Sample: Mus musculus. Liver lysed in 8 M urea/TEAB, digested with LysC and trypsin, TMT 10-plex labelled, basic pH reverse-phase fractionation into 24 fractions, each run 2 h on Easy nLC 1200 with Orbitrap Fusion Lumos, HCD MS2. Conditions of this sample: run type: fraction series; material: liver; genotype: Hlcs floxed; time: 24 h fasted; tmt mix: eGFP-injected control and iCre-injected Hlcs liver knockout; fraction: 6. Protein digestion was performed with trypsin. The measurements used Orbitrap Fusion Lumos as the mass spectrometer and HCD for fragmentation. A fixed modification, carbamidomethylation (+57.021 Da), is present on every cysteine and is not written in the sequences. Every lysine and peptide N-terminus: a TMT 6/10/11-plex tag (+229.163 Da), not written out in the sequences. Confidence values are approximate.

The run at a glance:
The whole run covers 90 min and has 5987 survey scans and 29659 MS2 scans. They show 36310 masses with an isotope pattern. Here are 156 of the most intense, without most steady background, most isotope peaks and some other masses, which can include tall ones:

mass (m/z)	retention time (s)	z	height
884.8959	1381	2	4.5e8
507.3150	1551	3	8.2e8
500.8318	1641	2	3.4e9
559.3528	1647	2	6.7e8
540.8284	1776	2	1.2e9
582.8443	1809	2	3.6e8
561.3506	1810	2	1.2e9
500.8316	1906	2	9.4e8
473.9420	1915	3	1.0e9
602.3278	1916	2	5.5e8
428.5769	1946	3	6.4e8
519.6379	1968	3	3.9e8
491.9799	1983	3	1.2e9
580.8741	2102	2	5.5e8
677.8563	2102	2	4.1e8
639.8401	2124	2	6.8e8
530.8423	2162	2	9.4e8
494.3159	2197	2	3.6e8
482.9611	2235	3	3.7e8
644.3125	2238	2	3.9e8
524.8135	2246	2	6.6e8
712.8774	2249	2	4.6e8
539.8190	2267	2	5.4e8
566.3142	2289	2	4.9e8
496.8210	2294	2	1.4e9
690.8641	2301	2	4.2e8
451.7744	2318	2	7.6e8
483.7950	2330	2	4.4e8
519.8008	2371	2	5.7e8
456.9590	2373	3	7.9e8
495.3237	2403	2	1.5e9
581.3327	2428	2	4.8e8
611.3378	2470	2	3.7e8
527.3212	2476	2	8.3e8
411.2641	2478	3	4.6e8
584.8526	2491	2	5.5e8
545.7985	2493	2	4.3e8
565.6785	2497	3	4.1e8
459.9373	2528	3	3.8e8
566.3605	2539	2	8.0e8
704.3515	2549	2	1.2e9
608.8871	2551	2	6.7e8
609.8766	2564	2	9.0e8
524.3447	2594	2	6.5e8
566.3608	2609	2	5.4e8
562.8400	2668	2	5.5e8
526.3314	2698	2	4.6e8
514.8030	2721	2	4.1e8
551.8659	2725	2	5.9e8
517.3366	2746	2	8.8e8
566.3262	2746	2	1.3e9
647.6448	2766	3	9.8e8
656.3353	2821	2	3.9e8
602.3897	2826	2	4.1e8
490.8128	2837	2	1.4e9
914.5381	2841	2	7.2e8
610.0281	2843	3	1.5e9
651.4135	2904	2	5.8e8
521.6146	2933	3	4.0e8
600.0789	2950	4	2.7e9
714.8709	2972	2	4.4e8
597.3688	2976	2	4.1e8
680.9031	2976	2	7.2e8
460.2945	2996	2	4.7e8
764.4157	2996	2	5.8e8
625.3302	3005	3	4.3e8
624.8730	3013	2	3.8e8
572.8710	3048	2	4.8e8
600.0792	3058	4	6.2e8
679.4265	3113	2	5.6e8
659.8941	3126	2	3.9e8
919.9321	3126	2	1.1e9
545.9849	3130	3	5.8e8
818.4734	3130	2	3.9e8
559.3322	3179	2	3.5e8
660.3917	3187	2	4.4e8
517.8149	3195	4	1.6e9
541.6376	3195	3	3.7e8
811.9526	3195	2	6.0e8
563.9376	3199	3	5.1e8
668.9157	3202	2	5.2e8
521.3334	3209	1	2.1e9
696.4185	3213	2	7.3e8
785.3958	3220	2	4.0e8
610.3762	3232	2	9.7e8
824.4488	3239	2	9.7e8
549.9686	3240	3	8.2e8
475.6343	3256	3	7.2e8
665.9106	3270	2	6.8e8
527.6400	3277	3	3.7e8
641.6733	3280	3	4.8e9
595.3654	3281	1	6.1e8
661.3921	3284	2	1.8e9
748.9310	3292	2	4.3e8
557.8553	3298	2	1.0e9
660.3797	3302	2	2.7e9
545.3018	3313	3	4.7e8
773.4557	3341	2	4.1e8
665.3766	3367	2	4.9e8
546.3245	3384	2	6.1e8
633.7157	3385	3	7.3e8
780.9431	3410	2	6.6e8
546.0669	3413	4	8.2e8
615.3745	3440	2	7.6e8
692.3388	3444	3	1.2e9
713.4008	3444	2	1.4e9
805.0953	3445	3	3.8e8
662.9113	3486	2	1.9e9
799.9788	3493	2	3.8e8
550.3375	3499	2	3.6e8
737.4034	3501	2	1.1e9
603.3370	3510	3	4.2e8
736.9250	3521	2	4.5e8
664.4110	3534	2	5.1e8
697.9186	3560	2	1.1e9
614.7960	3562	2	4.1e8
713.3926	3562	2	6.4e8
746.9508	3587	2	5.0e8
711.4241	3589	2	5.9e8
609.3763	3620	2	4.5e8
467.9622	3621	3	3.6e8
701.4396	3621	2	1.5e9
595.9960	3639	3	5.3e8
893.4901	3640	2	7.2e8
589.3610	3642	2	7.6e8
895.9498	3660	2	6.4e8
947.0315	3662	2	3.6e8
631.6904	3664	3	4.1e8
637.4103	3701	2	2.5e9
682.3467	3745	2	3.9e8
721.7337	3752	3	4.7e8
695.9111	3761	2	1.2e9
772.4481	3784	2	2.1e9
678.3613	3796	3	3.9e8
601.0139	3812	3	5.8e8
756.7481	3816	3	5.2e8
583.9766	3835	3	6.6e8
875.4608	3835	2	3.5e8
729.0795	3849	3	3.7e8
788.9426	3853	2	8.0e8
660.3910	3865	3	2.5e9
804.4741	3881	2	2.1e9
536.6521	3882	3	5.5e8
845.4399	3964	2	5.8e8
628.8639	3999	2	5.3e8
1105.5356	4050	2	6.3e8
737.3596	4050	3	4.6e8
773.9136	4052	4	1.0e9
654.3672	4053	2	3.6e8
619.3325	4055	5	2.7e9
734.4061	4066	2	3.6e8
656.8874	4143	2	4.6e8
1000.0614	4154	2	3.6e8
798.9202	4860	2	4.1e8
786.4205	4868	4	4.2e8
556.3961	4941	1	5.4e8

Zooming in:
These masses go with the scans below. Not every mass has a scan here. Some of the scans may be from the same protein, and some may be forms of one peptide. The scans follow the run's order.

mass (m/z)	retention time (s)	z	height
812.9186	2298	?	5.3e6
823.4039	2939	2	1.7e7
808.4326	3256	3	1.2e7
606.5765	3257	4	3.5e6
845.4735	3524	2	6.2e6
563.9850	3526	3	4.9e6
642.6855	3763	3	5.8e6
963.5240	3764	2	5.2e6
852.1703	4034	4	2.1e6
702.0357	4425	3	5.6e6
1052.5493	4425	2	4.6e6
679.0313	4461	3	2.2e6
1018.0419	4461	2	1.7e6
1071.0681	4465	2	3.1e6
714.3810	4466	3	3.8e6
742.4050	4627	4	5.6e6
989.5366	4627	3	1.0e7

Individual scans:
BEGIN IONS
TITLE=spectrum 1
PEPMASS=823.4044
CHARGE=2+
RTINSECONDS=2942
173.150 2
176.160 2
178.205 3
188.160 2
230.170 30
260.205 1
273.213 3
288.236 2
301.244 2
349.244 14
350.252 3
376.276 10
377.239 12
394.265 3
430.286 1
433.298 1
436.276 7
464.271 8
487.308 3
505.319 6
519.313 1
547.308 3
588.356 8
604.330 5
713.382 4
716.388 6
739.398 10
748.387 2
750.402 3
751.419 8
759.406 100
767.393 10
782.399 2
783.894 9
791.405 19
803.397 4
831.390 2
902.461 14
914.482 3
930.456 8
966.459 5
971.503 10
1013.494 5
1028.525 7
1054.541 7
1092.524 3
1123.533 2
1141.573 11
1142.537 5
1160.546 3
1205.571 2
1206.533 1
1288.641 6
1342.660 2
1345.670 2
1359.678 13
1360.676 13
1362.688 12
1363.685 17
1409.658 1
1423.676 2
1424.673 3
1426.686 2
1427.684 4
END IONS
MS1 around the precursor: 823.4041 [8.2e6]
Suggested sequence: FSM[Oxidation]GYYM[Oxidation]EK (good)
Interpreted peaks: 230.170 (cleaved tag), 349.244 (a1+), 376.276 (y1+), 377.239 (b1+), 436.276 (a2+), 464.271 (b2+), 487.308 (y2-H2O+), 505.319 (y2+), 547.308 (b3-CH4SO+), 588.356 (y3-CH4SO+), 604.330 (b4-CH4SO+), 751.419 (y4-CH4SO+), 767.393 (b5-CH4SO+), 791.405 (p-CH4SO++), 803.397 (a5+), 831.390 (b5+), 914.482 (y5-CH4SO+), 930.456 (b6-CH4SO+), 971.503 (y6-CH4SO+), 1205.571 (y8-CH4SO+), 1206.533 (b8-CH4SO+)

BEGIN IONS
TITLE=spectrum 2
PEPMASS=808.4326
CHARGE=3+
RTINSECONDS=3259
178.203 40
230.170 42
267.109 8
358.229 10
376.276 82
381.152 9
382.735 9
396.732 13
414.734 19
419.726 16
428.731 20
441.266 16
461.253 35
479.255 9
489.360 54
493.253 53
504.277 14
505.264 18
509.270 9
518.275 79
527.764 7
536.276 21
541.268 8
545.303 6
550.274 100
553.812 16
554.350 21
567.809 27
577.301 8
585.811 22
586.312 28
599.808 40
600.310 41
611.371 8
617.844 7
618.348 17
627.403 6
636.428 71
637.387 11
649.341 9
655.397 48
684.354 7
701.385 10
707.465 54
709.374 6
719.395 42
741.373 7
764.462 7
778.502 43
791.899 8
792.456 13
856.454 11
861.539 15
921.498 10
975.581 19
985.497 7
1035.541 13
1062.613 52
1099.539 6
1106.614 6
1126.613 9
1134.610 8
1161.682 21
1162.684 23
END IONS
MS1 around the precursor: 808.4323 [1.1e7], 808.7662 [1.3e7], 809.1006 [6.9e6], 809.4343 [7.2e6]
Suggested sequence: GAM[Oxidation]LTHENVVSNM[Oxidation]AAFLK (firm)
Interpreted peaks: 230.170 (cleaved tag), 267.109 (HE internal), 358.229 (b2+), 376.276 (y1+), 381.152 (HEN internal), 419.726 (b6-H2O++), 428.731 (b6++), 441.266 (b3-CH4SO+), 489.360 (y2+), 493.253 (b7++), 505.264 (b3+), 541.268 (b8-H2O++), 550.274 (b8++), 554.350 (b4-CH4SO+), 599.808 (b9++), 600.310 (b9++ iso1), 618.348 (b4+), 636.428 (y3+), 649.341 (b10++), 655.397 (b5-CH4SO+), 701.385 (b5-H2O+), 707.465 (y4+), 719.395 (b5+), 741.373 (b12-NH3++), 778.502 (y5+), 792.456 (b6-CH4SO+), 856.454 (b6+), 861.539 (y6-CH4SO+), 921.498 (b7-CH4SO+), 975.581 (y7-CH4SO+), 985.497 (b7+), 1035.541 (b8-CH4SO+), 1062.613 (y8-CH4SO+), 1099.539 (b8+), 1126.613 (y8+), 1134.610 (b9-CH4SO+), 1161.682 (y9-CH4SO+), 1162.684 (y9-CH4SO+ iso1)

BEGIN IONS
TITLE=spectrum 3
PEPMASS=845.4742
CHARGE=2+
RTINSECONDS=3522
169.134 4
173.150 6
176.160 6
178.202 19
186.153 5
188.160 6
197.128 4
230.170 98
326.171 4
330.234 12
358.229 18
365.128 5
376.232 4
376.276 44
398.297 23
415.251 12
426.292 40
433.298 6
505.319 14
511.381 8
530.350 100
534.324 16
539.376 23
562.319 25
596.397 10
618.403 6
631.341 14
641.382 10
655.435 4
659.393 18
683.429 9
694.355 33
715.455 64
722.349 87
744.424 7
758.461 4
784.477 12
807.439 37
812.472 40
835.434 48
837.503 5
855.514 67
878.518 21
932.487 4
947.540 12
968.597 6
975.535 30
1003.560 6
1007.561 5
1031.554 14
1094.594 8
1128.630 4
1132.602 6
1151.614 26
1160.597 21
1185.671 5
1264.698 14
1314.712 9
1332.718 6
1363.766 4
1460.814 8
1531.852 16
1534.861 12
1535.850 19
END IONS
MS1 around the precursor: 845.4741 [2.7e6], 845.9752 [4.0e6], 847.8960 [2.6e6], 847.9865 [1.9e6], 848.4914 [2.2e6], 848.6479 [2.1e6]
Suggested sequence: QGFCIPVEPGK (firm)
Interpreted peaks: 169.134 (PV-CO internal), 197.128 (PV internal), 230.170 (cleaved tag), 326.171 (PVE internal), 330.234 (a1+), 358.229 (b1+), 365.128 (GFC internal), 376.276 (y1+), 415.251 (b2+), 433.298 (y2+), 530.350 (y3+), 534.324 (a3+), 562.319 (b3+), 641.382 (y4-H2O+), 659.393 (y4+), 694.355 (a4+), 722.349 (b4+), 758.461 (y5+), 807.439 (a5+), 835.434 (b5+), 837.503 (y6-H2O+), 855.514 (y6+), 932.487 (b6+), 968.597 (y7+), 1003.560 (a7+), 1031.554 (b7+), 1128.630 (y8+), 1132.602 (a8+), 1160.597 (b8+), 1314.712 (y10-H2O+), 1332.718 (y10+)

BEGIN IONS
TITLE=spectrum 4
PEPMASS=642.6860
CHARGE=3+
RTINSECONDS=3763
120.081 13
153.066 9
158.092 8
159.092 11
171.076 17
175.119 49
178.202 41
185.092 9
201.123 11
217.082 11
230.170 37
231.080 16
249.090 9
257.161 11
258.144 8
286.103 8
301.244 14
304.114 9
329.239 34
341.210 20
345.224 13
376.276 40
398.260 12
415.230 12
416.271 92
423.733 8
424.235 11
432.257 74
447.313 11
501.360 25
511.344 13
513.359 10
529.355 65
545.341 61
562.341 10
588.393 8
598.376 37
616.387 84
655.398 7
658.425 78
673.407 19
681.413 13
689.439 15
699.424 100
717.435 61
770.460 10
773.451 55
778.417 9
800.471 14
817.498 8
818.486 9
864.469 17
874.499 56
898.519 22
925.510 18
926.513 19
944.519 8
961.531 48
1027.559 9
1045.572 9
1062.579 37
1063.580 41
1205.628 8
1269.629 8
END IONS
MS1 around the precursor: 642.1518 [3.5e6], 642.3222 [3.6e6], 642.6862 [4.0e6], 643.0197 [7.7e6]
Suggested sequence: VSISTM[Oxidation]TSTDLLSAVR (firm)
Interpreted peaks: 158.092 (y1-NH3+), 175.119 (y1+), 201.123 (SI internal), 217.082 (TD internal), 230.170 (cleaved tag), 231.080 (TM[Oxidation]-H2O internal), 249.090 (TM[Oxidation] internal), 257.161 (y2-NH3+), 258.144 (SAV internal), 286.103 (STD-H2O internal), 301.244 (a1+), 304.114 (STD internal), 329.239 (b1+), 345.224 (y3+), 398.260 (b2-H2O+), 415.230 (y4-NH3+), 416.271 (b2+), 432.257 (y4+), 501.360 (a3+), 511.344 (b3-H2O+), 529.355 (b3+), 545.341 (y5+), 588.393 (a4+), 598.376 (b4-H2O+), 616.387 (b4+), 658.425 (y6+), 689.439 (a5+), 699.424 (b5-H2O+), 717.435 (b5+), 773.451 (y7+), 800.471 (b6-CH4SO+), 864.469 (b6+), 874.499 (y8+), 961.531 (y9+), 1062.579 (y10+), 1063.580 (y10+ iso1)

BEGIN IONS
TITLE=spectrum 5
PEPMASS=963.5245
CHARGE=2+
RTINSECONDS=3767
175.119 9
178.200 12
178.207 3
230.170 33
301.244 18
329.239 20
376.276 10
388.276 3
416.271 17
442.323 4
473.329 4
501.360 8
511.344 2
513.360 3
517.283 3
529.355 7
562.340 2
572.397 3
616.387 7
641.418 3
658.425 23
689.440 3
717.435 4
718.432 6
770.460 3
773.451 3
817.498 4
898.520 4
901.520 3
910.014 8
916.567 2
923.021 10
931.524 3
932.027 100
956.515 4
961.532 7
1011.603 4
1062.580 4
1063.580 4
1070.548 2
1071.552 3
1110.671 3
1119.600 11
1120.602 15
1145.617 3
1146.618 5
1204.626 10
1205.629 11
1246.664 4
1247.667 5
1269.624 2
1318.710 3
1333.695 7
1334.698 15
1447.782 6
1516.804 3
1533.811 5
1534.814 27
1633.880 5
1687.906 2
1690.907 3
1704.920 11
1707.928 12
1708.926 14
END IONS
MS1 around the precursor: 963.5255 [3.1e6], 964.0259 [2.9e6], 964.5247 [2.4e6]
The same neutral mass as scan 4, at another charge and at about the same time. The peaks in common include that scan's b3+, b4+, b5+, y1+, y6+, y7+, y9+ and y10+.
Suggested sequence: VSISTM[Oxidation]TSTDLLSAVR (firm)
Interpreted peaks: 175.119 (y1+), 230.170 (cleaved tag), 301.244 (a1+), 329.239 (b1+), 388.276 (a2+), 416.271 (b2+), 501.360 (a3+), 511.344 (b3-H2O+), 529.355 (b3+), 616.387 (b4+), 658.425 (y6+), 689.440 (a5+), 717.435 (b5+), 773.451 (y7+), 901.520 (b7-CH4SO+), 931.524 (p-CH4SO++), 961.532 (y9+), 1062.580 (y10+), 1063.580 (y10+ iso1), 1145.617 (y11-CH4SO+), 1204.626 (b10-CH4SO+), 1205.629 (b10-CH4SO+ iso1), 1246.664 (y12-CH4SO+), 1247.667 (y12-CH4SO+ iso1), 1333.695 (y13-CH4SO+), 1533.811 (y15-CH4SO+)

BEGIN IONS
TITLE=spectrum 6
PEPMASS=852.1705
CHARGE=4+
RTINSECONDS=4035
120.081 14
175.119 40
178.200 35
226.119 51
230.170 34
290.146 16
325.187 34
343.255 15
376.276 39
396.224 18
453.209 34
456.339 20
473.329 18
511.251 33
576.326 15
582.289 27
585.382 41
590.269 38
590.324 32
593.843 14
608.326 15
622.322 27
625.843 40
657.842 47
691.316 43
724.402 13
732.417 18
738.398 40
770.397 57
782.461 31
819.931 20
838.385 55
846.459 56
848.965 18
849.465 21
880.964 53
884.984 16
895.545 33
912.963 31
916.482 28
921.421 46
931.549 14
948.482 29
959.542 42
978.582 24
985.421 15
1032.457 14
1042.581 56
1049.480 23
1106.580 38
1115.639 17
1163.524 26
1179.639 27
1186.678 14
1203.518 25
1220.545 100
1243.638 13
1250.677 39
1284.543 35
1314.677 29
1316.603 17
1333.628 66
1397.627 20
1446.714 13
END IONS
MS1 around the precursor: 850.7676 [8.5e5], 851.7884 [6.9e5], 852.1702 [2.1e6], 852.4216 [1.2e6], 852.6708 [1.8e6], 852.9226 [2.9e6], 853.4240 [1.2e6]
Suggested sequence: LLEM[Dioxidation]NLMHAPQVADAILGNQM[Oxidation]FTHYDR (fair); alternatively LLEMNLM[Dioxidation]HAPQVADAILGNQM[Oxidation]FTHYDR (speculative)
The peaks do not settle the modification site.
Interpreted peaks, assuming the first: 120.081 (immonium F), 175.119 (y1+), 230.170 (cleaved tag), 290.146 (y2+), 325.187 (PQV internal), 343.255 (b1+), 396.224 (APQV internal), 453.209 (y3+), 456.339 (b2+), 511.251 (PQVAD internal), 582.289 (PQVADA internal), 585.382 (b3+), 590.269 (y4+), 622.322 (b8++), 657.842 (b9++), 691.316 (y5+), 770.397 (b11++), 819.931 (b12++), 838.385 (y6+), 912.963 (b14++), 921.421 (y7-CH4SO+), 948.482 (b15++), 985.421 (y7+), 1049.480 (y8-CH4SO+), 1106.580 (b7+), 1163.524 (y9-CH4SO+), 1220.545 (y10-CH4SO+), 1243.638 (b8+), 1284.543 (y10+), 1314.677 (b9+), 1333.628 (y11-CH4SO+), 1397.627 (y11+), 1446.714 (y12-CH4SO+)

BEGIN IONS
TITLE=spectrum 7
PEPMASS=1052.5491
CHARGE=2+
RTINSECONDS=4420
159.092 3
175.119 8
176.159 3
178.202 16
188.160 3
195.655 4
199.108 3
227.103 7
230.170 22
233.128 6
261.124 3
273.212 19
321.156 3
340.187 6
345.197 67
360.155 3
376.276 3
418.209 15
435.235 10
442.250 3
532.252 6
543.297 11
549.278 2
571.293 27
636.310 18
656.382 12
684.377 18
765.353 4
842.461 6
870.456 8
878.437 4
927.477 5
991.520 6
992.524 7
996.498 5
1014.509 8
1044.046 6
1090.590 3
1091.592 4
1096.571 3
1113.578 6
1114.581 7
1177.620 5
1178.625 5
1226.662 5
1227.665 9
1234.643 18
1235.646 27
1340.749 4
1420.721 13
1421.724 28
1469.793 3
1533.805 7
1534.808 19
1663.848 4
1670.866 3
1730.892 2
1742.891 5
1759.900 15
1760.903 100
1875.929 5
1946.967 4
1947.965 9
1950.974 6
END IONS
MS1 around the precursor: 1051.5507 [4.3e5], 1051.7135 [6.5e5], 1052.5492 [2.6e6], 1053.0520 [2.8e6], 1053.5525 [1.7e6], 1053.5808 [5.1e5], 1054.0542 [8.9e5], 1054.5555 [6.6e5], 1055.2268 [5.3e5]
Suggested sequence: DPELWGSVLLESNPYR (firm)
Interpreted peaks: 159.092 (immonium W), 175.119 (y1+), 199.108 (PE-CO internal), 227.103 (PE internal), 230.170 (cleaved tag), 233.128 (PY-CO internal), 261.124 (PY internal), 321.156 (y2-NH3+), 340.187 (PEL internal), 345.197 (b1+), 418.209 (y3-NH3+), 435.235 (y3+), 442.250 (b2+), 532.252 (y4-NH3+), 543.297 (a3+), 549.278 (y4+), 571.293 (b3+), 636.310 (y5+), 656.382 (a4+), 684.377 (b4+), 765.353 (y6+), 842.461 (a5+), 870.456 (b5+), 878.437 (y7+), 927.477 (b6+), 991.520 (y8+), 992.524 (y8+ iso1), 996.498 (b7-H2O+), 1014.509 (b7+), 1044.046 (p-NH3++), 1090.590 (y9+), 1091.592 (y9+ iso1), 1113.578 (b8+), 1114.581 (b8+ iso1), 1177.620 (y10+), 1178.625 (y10+ iso1), 1226.662 (b9+), 1234.643 (y11+), 1235.646 (y11+ iso1), 1420.721 (y12+), 1533.805 (y13+), 1759.900 (y15+)

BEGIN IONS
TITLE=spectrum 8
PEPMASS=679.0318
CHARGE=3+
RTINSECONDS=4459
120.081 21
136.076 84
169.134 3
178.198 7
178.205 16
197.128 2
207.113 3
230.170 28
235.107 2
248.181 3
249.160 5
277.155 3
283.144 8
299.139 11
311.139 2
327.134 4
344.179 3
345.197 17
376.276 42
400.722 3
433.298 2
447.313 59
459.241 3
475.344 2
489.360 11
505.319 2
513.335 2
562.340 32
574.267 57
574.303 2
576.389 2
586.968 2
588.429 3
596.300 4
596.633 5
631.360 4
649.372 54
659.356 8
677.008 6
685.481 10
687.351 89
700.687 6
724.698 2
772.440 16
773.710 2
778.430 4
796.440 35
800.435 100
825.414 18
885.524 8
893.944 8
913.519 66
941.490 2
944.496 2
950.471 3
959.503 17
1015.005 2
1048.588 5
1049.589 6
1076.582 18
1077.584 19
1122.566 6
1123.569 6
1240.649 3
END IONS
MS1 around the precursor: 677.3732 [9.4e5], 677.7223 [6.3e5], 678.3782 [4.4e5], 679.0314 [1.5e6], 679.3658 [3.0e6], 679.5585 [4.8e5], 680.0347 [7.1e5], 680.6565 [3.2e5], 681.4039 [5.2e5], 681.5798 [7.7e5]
Suggested sequence: N[Deamidated]NDLILYYFSDAK (good)
Interpreted peaks: 120.081 (immonium F), 136.076 (immonium Y), 207.113 (FS-CO internal), 230.170 (cleaved tag), 235.107 (FS internal), 249.160 (LY-CO internal), 277.155 (LY internal), 283.144 (YF-CO internal), 299.139 (YY-CO internal), 311.139 (YF internal), 327.134 (YY internal), 345.197 (b1+), 376.276 (y1+), 447.313 (y2+), 459.241 (b2+), 562.340 (y3+), 574.267 (b3+), 631.360 (y4-H2O+), 649.372 (y4+), 659.356 (a4+), 687.351 (b4+), 772.440 (a5+), 778.430 (y5-H2O+), 796.440 (y5+), 800.435 (b5+), 885.524 (a6+), 913.519 (b6+), 941.490 (y6-H2O+), 959.503 (y6+), 1048.588 (a7+), 1049.589 (a7+ iso1), 1076.582 (b7+), 1077.584 (b7+ iso1), 1122.566 (y7+), 1123.569 (y7+ iso1)

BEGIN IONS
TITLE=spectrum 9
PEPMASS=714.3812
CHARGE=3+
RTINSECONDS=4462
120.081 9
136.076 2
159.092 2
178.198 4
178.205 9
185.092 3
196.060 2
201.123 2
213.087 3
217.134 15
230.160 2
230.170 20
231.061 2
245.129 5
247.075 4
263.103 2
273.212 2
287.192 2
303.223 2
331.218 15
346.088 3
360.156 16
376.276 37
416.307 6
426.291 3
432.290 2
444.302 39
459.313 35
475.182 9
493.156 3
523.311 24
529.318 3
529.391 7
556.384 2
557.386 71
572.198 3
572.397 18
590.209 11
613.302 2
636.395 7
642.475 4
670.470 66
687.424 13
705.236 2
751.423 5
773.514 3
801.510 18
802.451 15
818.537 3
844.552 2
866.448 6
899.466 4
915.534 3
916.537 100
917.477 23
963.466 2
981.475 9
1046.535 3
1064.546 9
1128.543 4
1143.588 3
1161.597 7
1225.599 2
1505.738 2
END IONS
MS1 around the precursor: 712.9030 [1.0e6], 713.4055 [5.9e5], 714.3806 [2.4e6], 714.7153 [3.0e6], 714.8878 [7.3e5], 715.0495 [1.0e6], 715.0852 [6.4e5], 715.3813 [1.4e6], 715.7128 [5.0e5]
Suggested sequence: TIILMDPFDDDLM[Oxidation]K (firm)
Interpreted peaks: 120.081 (immonium F), 185.092 (DP-CO internal), 213.087 (DP internal), 217.134 (PF-CO internal), 230.170 (cleaved tag), 231.061 (DD internal), 245.129 (PF internal), 247.075 (MD internal), 263.103 (FD internal), 303.223 (a1+), 331.218 (b1+), 346.088 (DDD internal), 360.156 (LMD internal), 376.276 (y1+), 416.307 (a2+), 426.291 (b2-H2O+), 444.302 (b2+), 459.313 (y2-CH4SO+), 475.182 (DPFD internal), 493.156 (FDDD internal), 523.311 (y2+), 529.391 (a3+), 557.386 (b3+), 572.397 (y3-CH4SO+), 590.209 (PFDDD internal), 613.302 (y8++), 636.395 (y3+), 642.475 (a4+), 670.470 (b4+), 687.424 (y4-CH4SO+), 751.423 (y4+), 773.514 (a5+), 801.510 (b5+), 802.451 (y5-CH4SO+), 866.448 (y5+), 916.537 (b6+), 917.477 (y6-CH4SO+), 963.466 (y6-H2O+), 981.475 (y6+), 1064.546 (y7-CH4SO+), 1128.543 (y7+), 1161.597 (y8-CH4SO+), 1225.599 (y8+), 1505.738 (b11+)

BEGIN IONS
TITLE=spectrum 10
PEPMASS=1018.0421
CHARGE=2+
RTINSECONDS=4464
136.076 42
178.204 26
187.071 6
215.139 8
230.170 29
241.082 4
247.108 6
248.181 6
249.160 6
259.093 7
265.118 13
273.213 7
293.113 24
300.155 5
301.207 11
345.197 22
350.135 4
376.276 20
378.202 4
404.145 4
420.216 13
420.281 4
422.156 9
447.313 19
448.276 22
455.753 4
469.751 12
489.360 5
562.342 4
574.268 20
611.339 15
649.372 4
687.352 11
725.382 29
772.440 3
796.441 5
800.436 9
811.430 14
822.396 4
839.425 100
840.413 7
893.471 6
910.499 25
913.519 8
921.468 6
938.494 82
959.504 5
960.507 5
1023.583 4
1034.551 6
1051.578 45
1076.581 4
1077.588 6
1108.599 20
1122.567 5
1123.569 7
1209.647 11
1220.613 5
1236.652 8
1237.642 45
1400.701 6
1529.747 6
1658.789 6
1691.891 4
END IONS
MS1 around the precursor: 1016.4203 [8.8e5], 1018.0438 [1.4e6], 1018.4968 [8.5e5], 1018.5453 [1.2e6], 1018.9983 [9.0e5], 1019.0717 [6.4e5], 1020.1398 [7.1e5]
Same neutral mass as scan 8, at another charge and at about the same time. Shared peaks include that scan's b7+, y1+, y2+, y3+, y4+, y5+, y6+ and y7+.
Suggested sequence: N[Deamidated]NDLILYYFSDAK (firm)
Interpreted peaks: 136.076 (immonium Y), 230.170 (cleaved tag), 345.197 (b1+), 350.135 (FSD internal), 376.276 (y1+), 447.313 (y2+), 562.342 (y3+), 574.268 (b3+), 649.372 (y4+), 687.352 (b4+), 772.440 (a5+), 796.441 (y5+), 800.436 (b5+), 913.519 (b6+), 959.504 (y6+), 960.507 (y6+ iso1), 1076.581 (b7+), 1122.567 (y7+), 1123.569 (y7+ iso1)

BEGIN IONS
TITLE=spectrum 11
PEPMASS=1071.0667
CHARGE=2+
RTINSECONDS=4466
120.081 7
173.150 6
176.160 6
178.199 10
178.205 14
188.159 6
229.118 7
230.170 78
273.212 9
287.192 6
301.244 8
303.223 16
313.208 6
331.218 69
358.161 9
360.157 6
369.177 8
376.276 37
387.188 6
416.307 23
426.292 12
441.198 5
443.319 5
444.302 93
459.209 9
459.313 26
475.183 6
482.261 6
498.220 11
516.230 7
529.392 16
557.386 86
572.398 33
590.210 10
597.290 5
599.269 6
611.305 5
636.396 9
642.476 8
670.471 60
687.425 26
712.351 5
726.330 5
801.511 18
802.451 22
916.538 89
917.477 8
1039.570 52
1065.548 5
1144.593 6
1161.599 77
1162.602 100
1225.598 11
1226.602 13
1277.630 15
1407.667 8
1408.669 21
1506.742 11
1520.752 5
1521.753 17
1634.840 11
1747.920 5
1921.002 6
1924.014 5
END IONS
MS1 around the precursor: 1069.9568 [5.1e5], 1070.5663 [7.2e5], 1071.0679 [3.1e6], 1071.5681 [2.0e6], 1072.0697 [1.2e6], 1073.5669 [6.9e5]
The same neutral mass as scan 9, in a different charge state and at about the same time. The peaks in common include scan 9's b2+, b3+, b4+, b5+, b6+, y1+, y3+ and y8+.
Suggested sequence: TIILMDPFDDDLM[Oxidation]K (firm)
Interpreted peaks: 120.081 (immonium F), 229.118 (DL internal), 230.170 (cleaved tag), 303.223 (a1+), 331.218 (b1+), 360.157 (LMD internal), 376.276 (y1+), 416.307 (a2+), 426.292 (b2-H2O+), 444.302 (b2+), 459.313 (y2-CH4SO+), 475.183 (DPFD internal), 529.392 (a3+), 557.386 (b3+), 572.398 (y3-CH4SO+), 590.210 (PFDDD internal), 636.396 (y3+), 642.476 (a4+), 670.471 (b4+), 687.425 (y4-CH4SO+), 801.511 (b5+), 802.451 (y5-CH4SO+), 916.538 (b6+), 917.477 (y6-CH4SO+), 1161.599 (y8-CH4SO+), 1162.602 (y8-CH4SO+ iso1), 1225.598 (y8+), 1226.602 (y8+ iso1), 1407.667 (y10-CH4SO+), 1520.752 (y11-CH4SO+)

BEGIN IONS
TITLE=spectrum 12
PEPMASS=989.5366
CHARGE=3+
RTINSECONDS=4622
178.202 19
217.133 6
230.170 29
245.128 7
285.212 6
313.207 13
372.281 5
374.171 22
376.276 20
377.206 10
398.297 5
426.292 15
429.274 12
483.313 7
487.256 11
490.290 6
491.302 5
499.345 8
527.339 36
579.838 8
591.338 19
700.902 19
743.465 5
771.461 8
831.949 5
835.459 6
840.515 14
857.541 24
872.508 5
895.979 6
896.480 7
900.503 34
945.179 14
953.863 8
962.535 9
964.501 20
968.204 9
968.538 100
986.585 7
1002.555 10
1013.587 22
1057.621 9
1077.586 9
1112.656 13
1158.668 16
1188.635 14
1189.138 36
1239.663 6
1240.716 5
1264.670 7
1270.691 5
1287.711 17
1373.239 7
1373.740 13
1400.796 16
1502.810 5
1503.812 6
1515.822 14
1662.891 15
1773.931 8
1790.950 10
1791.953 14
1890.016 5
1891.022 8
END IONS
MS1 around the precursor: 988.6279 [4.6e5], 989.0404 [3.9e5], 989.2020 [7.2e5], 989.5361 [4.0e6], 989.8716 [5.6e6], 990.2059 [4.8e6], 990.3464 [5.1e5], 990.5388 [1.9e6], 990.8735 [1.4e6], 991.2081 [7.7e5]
Suggested sequence: M[Oxidation]LTPFELVQFDIETAEPLRDK (firm)
Interpreted peaks: 230.170 (cleaved tag), 374.171 (PFE internal), 376.276 (y1+), 377.206 (b1+), 426.292 (b2-CH4SO+), 429.274 (y5++), 487.256 (PFEL internal), 490.290 (b2+), 491.302 (y2+), 527.339 (b3-CH4SO+), 579.838 (y8++), 591.338 (b3+), 700.902 (y10++), 743.465 (y4-NH3+), 771.461 (b5-CH4SO+), 831.949 (y12++), 835.459 (b5+), 840.515 (y5-NH3+), 857.541 (y5+), 895.979 (y13++), 896.480 (y13++ iso1), 900.503 (b6-CH4SO+), 964.501 (b6+), 968.204 (p-CH4SO+++), 986.585 (y6+), 1013.587 (b7-CH4SO+), 1057.621 (y7+), 1077.586 (b7+), 1112.656 (b8-CH4SO+), 1158.668 (y8+), 1188.635 (y18++), 1189.138 (y18++ iso1), 1240.716 (b9-CH4SO+), 1270.691 (y9-NH3+), 1287.711 (y9+), 1400.796 (y10+), 1502.810 (b11-CH4SO+), 1503.812 (b11-CH4SO+ iso1), 1515.822 (y11+), 1662.891 (y12+), 1773.931 (y13-NH3+), 1790.950 (y13+), 1791.953 (y13+ iso1), 1890.016 (y14+), 1891.022 (y14+ iso1)

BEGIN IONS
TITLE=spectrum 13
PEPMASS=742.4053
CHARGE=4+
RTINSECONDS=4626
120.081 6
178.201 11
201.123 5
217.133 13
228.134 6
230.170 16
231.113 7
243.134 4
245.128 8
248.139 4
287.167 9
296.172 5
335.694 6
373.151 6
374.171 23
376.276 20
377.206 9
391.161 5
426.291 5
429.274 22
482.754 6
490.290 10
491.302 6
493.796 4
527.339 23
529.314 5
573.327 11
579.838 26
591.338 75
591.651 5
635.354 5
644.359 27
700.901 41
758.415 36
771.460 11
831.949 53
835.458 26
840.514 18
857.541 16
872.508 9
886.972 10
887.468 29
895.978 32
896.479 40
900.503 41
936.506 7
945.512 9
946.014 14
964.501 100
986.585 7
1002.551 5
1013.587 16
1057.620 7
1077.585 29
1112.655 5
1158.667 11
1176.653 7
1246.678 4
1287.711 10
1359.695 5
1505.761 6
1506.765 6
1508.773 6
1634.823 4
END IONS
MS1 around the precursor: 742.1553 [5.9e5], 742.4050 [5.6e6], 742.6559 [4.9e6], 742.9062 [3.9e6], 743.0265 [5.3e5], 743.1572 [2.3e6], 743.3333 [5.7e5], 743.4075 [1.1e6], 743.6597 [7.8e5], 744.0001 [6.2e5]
The same neutral mass as scan 12, in a different charge state and at about the same time. Shared peaks include that scan's y6+, y7+, y8+, y8++, y9+, y10++, y12++ and y13++.
Suggested sequence: M[Oxidation]LTPFELVQFDIETAEPLRDK (firm)
Interpreted peaks: 120.081 (immonium F), 217.133 (PF-CO internal), 228.134 (VQ internal), 230.170 (cleaved tag), 243.134 (EL internal), 245.128 (PF internal), 374.171 (PFE internal), 376.276 (y1+), 377.206 (b1+), 391.161 (QFD internal), 426.291 (b2-CH4SO+), 429.274 (y5++), 490.290 (b2+), 491.302 (y2+), 493.796 (y6++), 527.339 (b3-CH4SO+), 529.314 (y7++), 573.327 (b3-H2O+), 579.838 (y8++), 591.338 (b3+), 635.354 (y9-H2O++), 644.359 (y9++), 700.901 (y10++), 758.415 (y11++), 771.460 (b5-CH4SO+), 831.949 (y12++), 835.458 (b5+), 840.514 (y5-NH3+), 857.541 (y5+), 886.972 (y13-H2O++), 887.468 (y13-NH3++), 895.978 (y13++), 896.479 (y13++ iso1), 900.503 (b6-CH4SO+), 936.506 (y14-H2O++), 945.512 (y14++), 946.014 (y14++ iso1), 964.501 (b6+), 986.585 (y6+), 1013.587 (b7-CH4SO+), 1057.620 (y7+), 1077.585 (b7+), 1112.655 (b8-CH4SO+), 1158.667 (y8+), 1176.653 (b8+), 1287.711 (y9+)

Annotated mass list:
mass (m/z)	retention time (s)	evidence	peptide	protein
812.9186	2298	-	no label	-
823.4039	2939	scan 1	FSM[Oxidation]GYYM[Oxidation]EK	Ugt2a3
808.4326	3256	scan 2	GAM[Oxidation]LTHENVVSNM[Oxidation]AAFLK	Acsl5
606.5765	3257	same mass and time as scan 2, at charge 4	GAM[Oxidation]LTHENVVSNM[Oxidation]AAFLK	Acsl5
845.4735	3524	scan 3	QGFCIPVEPGK	Slc27a5
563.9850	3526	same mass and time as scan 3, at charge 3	QGFCIPVEPGK	Slc27a5
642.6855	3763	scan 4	VSISTM[Oxidation]TSTDLLSAVR	Ugt2a3
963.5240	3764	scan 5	VSISTM[Oxidation]TSTDLLSAVR	Ugt2a3
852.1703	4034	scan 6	LLEM[Dioxidation]NLMHAPQVADAILGNQM[Oxidation]FTHYDR (site uncertain)	Cltc
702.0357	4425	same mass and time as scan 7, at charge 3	DPELWGSVLLESNPYR	Cltc
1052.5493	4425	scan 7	DPELWGSVLLESNPYR	Cltc
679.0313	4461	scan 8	N[Deamidated]NDLILYYFSDAK	Acsl5
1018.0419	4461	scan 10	N[Deamidated]NDLILYYFSDAK	Acsl5
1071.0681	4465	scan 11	TIILMDPFDDDLM[Oxidation]K	Acsl5
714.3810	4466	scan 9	TIILMDPFDDDLM[Oxidation]K	Acsl5
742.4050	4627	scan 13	M[Oxidation]LTPFELVQFDIETAEPLRDK	Slc27a5
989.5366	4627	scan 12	M[Oxidation]LTPFELVQFDIETAEPLRDK	Slc27a5

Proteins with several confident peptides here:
- Scans 1, 4 and 5: 2 peptides of UDP-glucuronosyltransferase 2A3 (Ugt2a3, Q8BWQ1). These scans cover residues 174-182 and 415-430 of its 534 residues.
- Scans 2, 8, 9, 10 and 11: 3 peptides of Long-chain-fatty-acid--CoA ligase 5 (Acsl5, Q8JZR0). These scans cover residues 63-75, 208-221 and 270-287 of its 683 residues.
- Scans 3, 12 and 13: 2 peptides of Long-chain fatty acid transport protein 5 (Slc27a5, Q4LDG0). These scans cover residues 459-490 of its 689 residues.
- Scans 6 and 7: 2 peptides of Clathrin heavy chain 1 (Cltc, Q68FD5). These scans cover residues 584-610 and 952-967 of its 1675 residues.